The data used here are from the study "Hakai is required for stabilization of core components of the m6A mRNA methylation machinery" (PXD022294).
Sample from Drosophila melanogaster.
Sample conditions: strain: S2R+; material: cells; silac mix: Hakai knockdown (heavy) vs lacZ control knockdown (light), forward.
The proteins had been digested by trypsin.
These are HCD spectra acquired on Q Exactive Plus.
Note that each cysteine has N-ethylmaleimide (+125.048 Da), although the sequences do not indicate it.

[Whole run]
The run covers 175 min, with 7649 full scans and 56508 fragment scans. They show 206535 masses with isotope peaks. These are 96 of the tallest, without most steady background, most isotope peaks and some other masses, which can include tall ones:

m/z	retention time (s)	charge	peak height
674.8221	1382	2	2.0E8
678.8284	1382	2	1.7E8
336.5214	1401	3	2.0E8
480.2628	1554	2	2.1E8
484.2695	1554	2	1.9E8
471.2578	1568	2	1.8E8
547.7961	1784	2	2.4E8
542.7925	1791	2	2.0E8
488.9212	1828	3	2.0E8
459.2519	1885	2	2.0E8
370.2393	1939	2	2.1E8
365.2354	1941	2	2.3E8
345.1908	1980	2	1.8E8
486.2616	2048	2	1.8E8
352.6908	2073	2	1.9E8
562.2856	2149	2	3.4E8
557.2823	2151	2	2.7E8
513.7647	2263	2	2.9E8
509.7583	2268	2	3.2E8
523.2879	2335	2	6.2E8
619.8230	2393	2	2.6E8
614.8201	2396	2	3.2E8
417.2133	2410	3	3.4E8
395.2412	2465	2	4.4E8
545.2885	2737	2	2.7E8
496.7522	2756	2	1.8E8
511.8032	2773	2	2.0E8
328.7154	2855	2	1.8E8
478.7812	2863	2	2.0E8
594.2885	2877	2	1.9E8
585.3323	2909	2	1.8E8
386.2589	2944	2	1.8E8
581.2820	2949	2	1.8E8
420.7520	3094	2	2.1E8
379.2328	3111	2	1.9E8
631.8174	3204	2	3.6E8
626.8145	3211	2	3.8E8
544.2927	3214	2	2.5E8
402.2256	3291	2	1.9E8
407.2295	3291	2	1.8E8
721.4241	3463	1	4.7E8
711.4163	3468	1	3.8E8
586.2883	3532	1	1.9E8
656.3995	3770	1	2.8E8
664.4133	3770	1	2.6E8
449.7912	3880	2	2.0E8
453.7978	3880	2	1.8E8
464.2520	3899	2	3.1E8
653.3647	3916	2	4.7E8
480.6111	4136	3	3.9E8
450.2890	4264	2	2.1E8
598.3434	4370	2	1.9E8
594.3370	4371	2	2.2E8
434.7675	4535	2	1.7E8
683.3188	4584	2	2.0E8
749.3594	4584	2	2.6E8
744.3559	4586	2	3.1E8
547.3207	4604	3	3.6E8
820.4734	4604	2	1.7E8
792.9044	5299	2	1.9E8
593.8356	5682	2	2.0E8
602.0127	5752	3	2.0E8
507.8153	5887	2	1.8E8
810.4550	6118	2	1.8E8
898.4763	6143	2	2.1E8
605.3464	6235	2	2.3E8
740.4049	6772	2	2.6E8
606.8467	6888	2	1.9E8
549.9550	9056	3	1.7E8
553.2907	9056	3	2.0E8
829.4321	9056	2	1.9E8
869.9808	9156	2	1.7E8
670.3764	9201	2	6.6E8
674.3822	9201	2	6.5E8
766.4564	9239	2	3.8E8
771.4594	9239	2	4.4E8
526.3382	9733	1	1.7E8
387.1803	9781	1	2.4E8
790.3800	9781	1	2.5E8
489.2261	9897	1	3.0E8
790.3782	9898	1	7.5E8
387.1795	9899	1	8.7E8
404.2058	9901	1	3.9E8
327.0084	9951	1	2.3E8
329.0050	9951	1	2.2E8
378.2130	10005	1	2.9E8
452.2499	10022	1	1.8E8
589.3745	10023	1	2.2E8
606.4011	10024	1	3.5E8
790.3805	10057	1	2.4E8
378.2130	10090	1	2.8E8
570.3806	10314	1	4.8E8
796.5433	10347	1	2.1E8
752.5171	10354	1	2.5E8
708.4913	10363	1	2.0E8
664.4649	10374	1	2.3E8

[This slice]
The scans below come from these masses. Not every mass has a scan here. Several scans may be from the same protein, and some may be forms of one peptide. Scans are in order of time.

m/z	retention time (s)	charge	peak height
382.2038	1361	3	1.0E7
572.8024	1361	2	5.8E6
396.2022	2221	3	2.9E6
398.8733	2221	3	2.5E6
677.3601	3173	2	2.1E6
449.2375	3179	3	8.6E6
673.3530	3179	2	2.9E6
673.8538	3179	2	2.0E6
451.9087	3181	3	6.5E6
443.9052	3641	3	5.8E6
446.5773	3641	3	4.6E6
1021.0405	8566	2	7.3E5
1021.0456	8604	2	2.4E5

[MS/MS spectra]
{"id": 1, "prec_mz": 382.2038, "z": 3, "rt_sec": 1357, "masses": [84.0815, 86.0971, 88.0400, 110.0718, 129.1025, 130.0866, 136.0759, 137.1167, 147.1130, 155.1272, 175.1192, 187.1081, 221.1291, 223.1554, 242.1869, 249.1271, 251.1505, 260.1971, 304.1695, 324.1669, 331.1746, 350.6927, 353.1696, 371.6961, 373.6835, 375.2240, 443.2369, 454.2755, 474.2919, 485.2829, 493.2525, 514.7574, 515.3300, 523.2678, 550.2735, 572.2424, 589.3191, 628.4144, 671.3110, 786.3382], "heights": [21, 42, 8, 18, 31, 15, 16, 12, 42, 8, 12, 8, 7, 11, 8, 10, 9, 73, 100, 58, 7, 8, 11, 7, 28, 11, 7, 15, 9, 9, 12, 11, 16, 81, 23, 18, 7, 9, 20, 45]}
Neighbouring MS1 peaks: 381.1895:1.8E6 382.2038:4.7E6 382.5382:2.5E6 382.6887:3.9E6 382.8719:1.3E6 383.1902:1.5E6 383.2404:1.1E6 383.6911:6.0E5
Proposed sequence: VNRGEDVDLK
Certainty: high
From: Rho GTPase-activating protein 68F (RhoGAP68F, Q9VTU3)
Identified fragments:
147.1130	y1
260.1971	y2
375.2240	y3
474.2919	y4
589.3191	y5
523.2678	y9++
671.3110	b6
129.1025	y1-H2O
130.0866	y1-NH3
242.1869	y2-H2O
514.7574	y9-NH3++
84.0815	immonium K-NH3
86.0971	immonium L/I
88.0400	immonium D

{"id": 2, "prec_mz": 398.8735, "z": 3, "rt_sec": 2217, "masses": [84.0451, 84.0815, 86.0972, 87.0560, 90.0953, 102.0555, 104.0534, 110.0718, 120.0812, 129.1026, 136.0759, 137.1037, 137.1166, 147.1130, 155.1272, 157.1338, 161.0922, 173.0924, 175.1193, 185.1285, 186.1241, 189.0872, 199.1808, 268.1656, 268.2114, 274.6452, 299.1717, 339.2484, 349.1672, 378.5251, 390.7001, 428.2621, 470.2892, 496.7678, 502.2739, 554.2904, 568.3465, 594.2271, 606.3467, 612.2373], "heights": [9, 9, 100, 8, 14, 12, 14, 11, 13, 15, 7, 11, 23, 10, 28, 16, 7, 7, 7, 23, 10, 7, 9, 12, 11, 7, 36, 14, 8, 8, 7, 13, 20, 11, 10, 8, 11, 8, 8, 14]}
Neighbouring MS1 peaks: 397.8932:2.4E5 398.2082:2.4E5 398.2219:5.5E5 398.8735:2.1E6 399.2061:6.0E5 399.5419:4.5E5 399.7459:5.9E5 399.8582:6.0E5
Proposed sequence: SGNHSEIMALK[+8.0142]
Certainty: high
From: Rho GTPase-activating protein 68F (RhoGAP68F, Q9VTU3)
Identified fragments:
155.1272	y1
268.2114	y2
339.2484	y3
470.2892	y4
554.2904	y10++
612.2373	b6
137.1166	y1-H2O
594.2271	b6-H2O
84.0451	immonium E-H2O
86.0972	immonium L/I
87.0560	immonium N
102.0555	immonium E
104.0534	immonium M
110.0718	immonium H

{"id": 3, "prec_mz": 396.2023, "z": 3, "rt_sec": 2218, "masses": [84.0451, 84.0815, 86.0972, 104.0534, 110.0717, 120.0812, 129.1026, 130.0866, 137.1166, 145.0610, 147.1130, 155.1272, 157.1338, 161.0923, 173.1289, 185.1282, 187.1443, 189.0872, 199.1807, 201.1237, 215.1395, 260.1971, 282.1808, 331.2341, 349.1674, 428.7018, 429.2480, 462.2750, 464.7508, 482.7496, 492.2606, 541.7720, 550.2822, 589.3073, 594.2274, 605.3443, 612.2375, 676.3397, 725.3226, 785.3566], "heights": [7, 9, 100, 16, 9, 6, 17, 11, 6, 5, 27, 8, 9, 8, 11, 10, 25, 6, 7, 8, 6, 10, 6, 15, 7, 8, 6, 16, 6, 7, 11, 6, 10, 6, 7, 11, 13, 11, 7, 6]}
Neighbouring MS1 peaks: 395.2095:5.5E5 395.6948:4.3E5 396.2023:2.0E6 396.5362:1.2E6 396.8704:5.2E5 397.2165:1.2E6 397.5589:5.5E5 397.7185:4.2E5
Against scan 2, the neutral mass is about 8.01 Da lighter. Shared peaks include scan 2's b6. Shifted by that mass, divided by the ion's charge: that scan's y1 to 147.1130, y2 to 260.1971, y3 to 331.2341, y4 to 462.2750, y10++ to 550.2822.
Proposed sequence: SGNHSEIMALK
Certainty: high
From: Rho GTPase-activating protein 68F (RhoGAP68F, Q9VTU3)
Identified fragments:
147.1130	y1
260.1971	y2
331.2341	y3
462.2750	y4
464.7508	y8++
550.2822	y10++
145.0610	b2
612.2375	b6
725.3226	b7
129.1026	y1-H2O
130.0866	y1-NH3
541.7720	y10-NH3++
594.2274	b6-H2O
157.1338	internal AL-CO
185.1282	internal AL
84.0451	immonium E-H2O
84.0815	immonium K-NH3
86.0972	immonium L/I
104.0534	immonium M
110.0717	immonium H

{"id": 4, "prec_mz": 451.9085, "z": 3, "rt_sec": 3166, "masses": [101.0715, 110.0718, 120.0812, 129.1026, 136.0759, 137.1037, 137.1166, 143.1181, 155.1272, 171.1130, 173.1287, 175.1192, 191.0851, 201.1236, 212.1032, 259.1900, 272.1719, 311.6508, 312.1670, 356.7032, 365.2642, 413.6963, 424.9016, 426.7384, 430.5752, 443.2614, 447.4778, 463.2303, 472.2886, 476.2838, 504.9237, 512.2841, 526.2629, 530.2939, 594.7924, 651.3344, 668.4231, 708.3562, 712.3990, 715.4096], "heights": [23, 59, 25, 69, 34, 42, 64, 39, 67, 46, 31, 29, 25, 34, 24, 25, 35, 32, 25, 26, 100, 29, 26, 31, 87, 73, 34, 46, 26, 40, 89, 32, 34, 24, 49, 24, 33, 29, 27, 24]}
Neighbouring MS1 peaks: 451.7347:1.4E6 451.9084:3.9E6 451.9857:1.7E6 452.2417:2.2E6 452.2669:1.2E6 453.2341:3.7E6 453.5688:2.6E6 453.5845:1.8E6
Proposed sequence: M[+15.9949]ATTHQFGVPLK[+8.0142]
Certainty: low
From: Rho GTPase-activating protein 68F (RhoGAP68F, Q9VTU3), if the peptide is right
Identified fragments:
155.1272	y1
365.2642	y3
668.4231	y6
137.1166	y1-H2O
191.0851	a2
430.5752	prec-CH4SO+++
101.0715	immonium Q
110.0718	immonium H
120.0812	immonium F

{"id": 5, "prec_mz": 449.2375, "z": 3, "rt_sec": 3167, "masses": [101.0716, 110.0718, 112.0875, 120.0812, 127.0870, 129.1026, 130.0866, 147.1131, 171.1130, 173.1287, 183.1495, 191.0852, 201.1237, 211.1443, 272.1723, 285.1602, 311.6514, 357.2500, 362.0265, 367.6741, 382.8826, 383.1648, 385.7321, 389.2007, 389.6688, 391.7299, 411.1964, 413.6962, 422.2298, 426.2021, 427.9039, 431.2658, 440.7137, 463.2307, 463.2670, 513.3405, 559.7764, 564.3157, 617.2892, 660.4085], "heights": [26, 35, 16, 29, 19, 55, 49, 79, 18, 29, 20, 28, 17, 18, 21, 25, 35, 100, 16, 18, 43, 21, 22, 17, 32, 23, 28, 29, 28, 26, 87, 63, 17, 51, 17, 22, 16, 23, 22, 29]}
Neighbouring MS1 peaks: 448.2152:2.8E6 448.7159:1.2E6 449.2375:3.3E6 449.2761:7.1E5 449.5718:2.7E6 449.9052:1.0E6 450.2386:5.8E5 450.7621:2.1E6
Proposed sequence: M[+15.9949]ATTHQFGVPLK
Certainty: high
From: Rho GTPase-activating protein 68F (RhoGAP68F, Q9VTU3)
Identified fragments:
147.1131	y1
357.2500	y3
513.3405	y5
660.4085	y6
463.2670	y8++
564.3157	y10++
129.1026	y1-H2O
130.0866	y1-NH3
191.0852	a2
427.9039	prec-CH4SO+++
411.1964	internal ATTH
101.0716	immonium Q
110.0718	immonium H
120.0812	immonium F

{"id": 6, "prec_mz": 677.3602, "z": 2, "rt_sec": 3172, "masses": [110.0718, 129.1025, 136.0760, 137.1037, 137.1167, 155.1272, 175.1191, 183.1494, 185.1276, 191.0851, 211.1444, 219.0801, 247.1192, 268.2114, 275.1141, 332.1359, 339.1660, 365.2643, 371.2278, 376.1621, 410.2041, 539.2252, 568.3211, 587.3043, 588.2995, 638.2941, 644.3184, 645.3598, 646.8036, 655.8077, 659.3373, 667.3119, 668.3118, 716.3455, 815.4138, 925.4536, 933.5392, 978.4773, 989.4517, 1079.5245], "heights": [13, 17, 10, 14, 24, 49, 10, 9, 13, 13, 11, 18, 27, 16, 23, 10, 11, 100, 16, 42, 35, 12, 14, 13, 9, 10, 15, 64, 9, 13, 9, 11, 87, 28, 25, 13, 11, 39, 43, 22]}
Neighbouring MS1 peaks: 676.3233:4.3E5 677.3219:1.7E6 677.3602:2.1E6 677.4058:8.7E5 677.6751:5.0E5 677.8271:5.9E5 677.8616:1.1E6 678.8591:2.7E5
Compared with scan 5, the neutral mass is about 8.02 Da heavier. Moved by the same mass, divided by the ion's charge: that scan's y1 to 155.1272, y3 to 365.2643, y10++ to 568.3211.
Proposed sequence: M[+15.9949]ATTHQFGVPLK[+8.0142]
Certainty: medium
From: Rho GTPase-activating protein 68F (RhoGAP68F, Q9VTU3), if the peptide is right
Identified fragments:
155.1272	y1
268.2114	y2
365.2643	y3
933.5392	y8
568.3211	y10++
219.0801	b2
989.4517	b9
137.1167	y1-H2O
925.4536	b9-CH4SO
191.0851	a2
645.3598	prec-CH4SO++
110.0718	immonium H

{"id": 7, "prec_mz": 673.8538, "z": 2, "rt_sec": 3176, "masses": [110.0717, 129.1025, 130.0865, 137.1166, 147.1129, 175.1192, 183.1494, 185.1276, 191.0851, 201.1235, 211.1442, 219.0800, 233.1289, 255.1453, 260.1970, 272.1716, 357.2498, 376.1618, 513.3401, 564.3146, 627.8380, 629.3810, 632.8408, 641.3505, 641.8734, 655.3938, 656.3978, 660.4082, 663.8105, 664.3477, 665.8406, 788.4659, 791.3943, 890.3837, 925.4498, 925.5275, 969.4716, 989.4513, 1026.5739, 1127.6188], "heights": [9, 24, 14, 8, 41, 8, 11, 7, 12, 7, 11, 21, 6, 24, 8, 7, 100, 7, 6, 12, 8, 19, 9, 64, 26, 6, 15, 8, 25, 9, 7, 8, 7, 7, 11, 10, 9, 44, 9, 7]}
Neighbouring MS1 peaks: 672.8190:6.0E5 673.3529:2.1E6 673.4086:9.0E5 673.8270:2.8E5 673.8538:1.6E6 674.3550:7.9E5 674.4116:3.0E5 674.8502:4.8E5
Proposed sequence: M[+15.9949]ATTHQFGVPLK at M+1
Certainty: high
From: Rho GTPase-activating protein 68F (RhoGAP68F, Q9VTU3)
Identified fragments:
147.1129	y1
260.1970	y2
357.2498	y3
513.3401	y5
660.4082	y6
788.4659	y7
925.5275	y8
1026.5739	y9
1127.6188	y10
564.3146	y10++
219.0800	b2
890.3837	b8
989.4513	b9
129.1025	y1-H2O
130.0865	y1-NH3
925.4498	b9-CH4SO
191.0851	a2
641.3505	prec-CH4SO++
664.3477	prec-H2O++
183.1494	internal PL-CO
211.1442	internal PL
110.0717	immonium H

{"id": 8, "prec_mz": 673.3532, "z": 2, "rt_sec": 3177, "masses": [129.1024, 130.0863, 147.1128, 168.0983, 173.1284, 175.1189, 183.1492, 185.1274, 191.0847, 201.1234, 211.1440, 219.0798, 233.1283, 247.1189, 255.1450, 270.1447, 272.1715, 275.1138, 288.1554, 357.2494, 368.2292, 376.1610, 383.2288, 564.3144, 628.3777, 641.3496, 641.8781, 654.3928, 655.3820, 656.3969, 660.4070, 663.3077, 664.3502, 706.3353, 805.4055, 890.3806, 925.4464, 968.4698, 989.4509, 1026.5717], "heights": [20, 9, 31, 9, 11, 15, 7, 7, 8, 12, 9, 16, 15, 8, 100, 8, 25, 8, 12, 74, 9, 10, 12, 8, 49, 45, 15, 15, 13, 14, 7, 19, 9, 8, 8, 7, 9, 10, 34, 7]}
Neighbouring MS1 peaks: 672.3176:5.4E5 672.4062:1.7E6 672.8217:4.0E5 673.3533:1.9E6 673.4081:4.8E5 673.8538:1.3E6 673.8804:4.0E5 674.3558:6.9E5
Same neutral mass as scan 5, at another charge and at about the same time. Recurring here: that scan's y1, y3, y6 and y10++.
Proposed sequence: M[+15.9949]ATTHQFGVPLK
Certainty: high
From: Rho GTPase-activating protein 68F (RhoGAP68F, Q9VTU3)
Identified fragments:
147.1128	y1
357.2494	y3
660.4070	y6
1026.5717	y9
564.3144	y10++
219.0798	b2
890.3806	b8
989.4509	b9
129.1024	y1-H2O
130.0863	y1-NH3
925.4464	b9-CH4SO
191.0847	a2
641.3496	prec-CH4SO++
664.3502	prec-H2O++

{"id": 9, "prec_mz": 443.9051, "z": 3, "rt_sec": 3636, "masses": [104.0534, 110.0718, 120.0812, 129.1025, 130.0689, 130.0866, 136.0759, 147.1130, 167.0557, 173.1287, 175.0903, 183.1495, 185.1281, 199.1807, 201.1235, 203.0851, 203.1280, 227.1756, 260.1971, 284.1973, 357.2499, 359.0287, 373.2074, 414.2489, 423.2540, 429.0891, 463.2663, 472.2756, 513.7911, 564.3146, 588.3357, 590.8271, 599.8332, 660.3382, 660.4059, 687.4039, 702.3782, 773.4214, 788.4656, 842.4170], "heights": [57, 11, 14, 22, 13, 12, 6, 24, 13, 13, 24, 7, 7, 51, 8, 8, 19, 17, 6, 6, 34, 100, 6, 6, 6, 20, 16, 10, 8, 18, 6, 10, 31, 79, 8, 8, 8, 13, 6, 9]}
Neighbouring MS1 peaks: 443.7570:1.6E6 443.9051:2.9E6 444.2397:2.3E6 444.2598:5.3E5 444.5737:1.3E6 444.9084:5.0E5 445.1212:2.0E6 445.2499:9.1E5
Relative to scan 5, this peptide measures about 16.00 Da lighter. The peaks in common include scan 5's y1, y3, y6, y8++ and y10++.
Proposed sequence: MATTHQFGVPLK
Certainty: high
From: Rho GTPase-activating protein 68F (RhoGAP68F, Q9VTU3)
Identified fragments:
147.1130	y1
260.1971	y2
357.2499	y3
660.4059	y6
788.4656	y7
463.2663	y8++
513.7911	y9++
564.3146	y10++
599.8332	y11++
203.0851	b2
129.1025	y1-H2O
130.0866	y1-NH3
590.8271	y11-H2O++
175.0903	a2
104.0534	immonium M
110.0718	immonium H
120.0812	immonium F

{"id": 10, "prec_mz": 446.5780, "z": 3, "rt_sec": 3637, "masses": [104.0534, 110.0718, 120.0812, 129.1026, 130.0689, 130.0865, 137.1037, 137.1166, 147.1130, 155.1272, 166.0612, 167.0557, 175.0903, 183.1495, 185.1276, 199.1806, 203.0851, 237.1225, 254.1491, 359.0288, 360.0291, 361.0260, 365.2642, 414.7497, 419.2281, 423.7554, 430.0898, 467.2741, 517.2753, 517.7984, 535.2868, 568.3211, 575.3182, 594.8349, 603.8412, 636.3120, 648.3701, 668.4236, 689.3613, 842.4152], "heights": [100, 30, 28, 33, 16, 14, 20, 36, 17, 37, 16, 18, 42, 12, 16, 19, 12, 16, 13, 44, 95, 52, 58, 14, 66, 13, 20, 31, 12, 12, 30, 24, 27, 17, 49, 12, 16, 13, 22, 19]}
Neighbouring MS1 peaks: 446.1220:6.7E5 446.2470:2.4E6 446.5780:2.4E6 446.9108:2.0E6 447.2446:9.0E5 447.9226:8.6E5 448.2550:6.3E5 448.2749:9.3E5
Against scan 9, the neutral mass is about 8.02 Da heavier. Shared peaks include that scan's b2. Shifted by that mass, divided by the ion's charge: that scan's y1 to 155.1272, y3 to 365.2642, y6 to 668.4236, y8++ to 467.2741, y9++ to 517.7984.
Proposed sequence: MATTHQFGVPLK[+8.0142]
Certainty: high
From: Rho GTPase-activating protein 68F (RhoGAP68F, Q9VTU3)
Identified fragments:
155.1272	y1
365.2642	y3
668.4236	y6
467.2741	y8++
517.7984	y9++
568.3211	y10++
603.8412	y11++
203.0851	b2
137.1166	y1-H2O
594.8349	y11-H2O++
175.0903	a2
254.1491	internal GVP
104.0534	immonium M
110.0718	immonium H
120.0812	immonium F

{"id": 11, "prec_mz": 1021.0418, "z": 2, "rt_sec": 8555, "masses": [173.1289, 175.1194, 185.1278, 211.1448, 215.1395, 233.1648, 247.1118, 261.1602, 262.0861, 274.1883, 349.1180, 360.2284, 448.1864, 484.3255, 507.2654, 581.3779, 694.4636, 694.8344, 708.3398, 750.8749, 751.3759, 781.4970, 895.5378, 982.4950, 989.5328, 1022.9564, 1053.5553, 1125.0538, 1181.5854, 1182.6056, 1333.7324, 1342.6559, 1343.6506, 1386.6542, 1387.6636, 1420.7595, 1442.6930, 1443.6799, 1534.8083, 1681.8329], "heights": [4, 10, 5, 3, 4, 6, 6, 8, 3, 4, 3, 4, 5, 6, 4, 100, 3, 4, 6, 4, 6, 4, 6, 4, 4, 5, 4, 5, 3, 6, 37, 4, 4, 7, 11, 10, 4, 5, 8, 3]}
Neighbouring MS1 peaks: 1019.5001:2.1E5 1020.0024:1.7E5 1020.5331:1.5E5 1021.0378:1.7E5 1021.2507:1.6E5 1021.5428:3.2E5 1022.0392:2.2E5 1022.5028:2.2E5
Proposed sequence: FIVM[+15.9949]NSPCLNSIPPIVR
Certainty: high
From: Rho GTPase-activating protein 68F (RhoGAP68F, Q9VTU3)
Identified fragments:
175.1194	y1
274.1883	y2
484.3255	y4
581.3779	y5
694.4636	y6
781.4970	y7
895.5378	y8
1333.7324	y11
1420.7595	y12
1534.8083	y13
1681.8329	y14
261.1602	b2
360.2284	b3
507.2654	b4
708.3398	b6
1442.6930	b12-H2O
1443.6799	b12-NH3
233.1648	a2
211.1448	internal IP
247.1118	internal VM[+15.9949]
262.0861	internal M[+15.9949]N
349.1180	internal M[+15.9949]NS
448.1864	internal VM[+15.9949]NS

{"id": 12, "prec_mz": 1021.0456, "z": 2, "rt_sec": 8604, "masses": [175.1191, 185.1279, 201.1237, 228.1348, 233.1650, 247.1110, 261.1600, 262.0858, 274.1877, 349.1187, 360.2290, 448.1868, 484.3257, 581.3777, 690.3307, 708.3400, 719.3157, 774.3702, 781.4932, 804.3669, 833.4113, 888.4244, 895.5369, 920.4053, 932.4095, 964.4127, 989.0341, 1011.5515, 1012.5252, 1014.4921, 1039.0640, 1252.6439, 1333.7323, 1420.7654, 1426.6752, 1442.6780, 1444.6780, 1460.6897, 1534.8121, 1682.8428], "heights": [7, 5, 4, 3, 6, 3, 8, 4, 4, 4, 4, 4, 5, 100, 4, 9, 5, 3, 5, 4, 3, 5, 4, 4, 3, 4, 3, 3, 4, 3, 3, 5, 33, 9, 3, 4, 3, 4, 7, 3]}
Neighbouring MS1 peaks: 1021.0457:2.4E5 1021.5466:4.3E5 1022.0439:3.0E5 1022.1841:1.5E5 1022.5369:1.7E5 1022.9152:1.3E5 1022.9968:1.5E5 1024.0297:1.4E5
Same precursor as scan 11. The peaks in common include scan 11's y2, y4, y5, y7, y8, y11, y12 and y13.
Proposed sequence: FIVM[+15.9949]NSPCLNSIPPIVR
Certainty: fairly high
From: Rho GTPase-activating protein 68F (RhoGAP68F, Q9VTU3)
Identified fragments:
175.1191	y1
274.1877	y2
484.3257	y4
581.3777	y5
781.4932	y7
895.5369	y8
1333.7323	y11
1420.7654	y12
1534.8121	y13
261.1600	b2
360.2290	b3
708.3400	b6
1460.6897	b12
690.3307	b6-H2O
1442.6780	b12-H2O
233.1650	a2
989.0341	prec-CH4SO++
1012.5252	prec-NH3++
201.1237	internal SI
228.1348	internal LN
247.1110	internal VM[+15.9949]
262.0858	internal M[+15.9949]N
349.1187	internal M[+15.9949]NS
448.1868	internal VM[+15.9949]NS

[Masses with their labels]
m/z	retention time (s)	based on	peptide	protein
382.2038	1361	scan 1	VNRGEDVDLK	RhoGAP68F
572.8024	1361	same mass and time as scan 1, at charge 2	VNRGEDVDLK	RhoGAP68F
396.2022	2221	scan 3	SGNHSEIMALK	RhoGAP68F
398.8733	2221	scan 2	SGNHSEIMALK[+8.0142]	RhoGAP68F
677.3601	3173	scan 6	M[+15.9949]ATTHQFGVPLK[+8.0142] (uncertain)	RhoGAP68F, if the peptide is right
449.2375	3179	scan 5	M[+15.9949]ATTHQFGVPLK	RhoGAP68F
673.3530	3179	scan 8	M[+15.9949]ATTHQFGVPLK	RhoGAP68F
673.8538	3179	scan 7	M[+15.9949]ATTHQFGVPLK at M+1	RhoGAP68F
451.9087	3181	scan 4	M[+15.9949]ATTHQFGVPLK[+8.0142] (only a guess)	RhoGAP68F, if the peptide is right
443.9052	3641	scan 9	MATTHQFGVPLK	RhoGAP68F
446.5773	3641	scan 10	MATTHQFGVPLK[+8.0142]	RhoGAP68F
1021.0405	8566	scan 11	FIVM[+15.9949]NSPCLNSIPPIVR	RhoGAP68F
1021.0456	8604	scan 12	FIVM[+15.9949]NSPCLNSIPPIVR	RhoGAP68F

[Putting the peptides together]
- Scans 1, 2, 3, 5, 7, 8, 9, 10, 11 and 12: 4 peptides of Rho GTPase-activating protein 68F (RhoGAP68F, Q9VTU3). These scans cover residues 268-296, 317-327 and 330-339 of its 476 residues. Scans 4 and 6 may belong here too.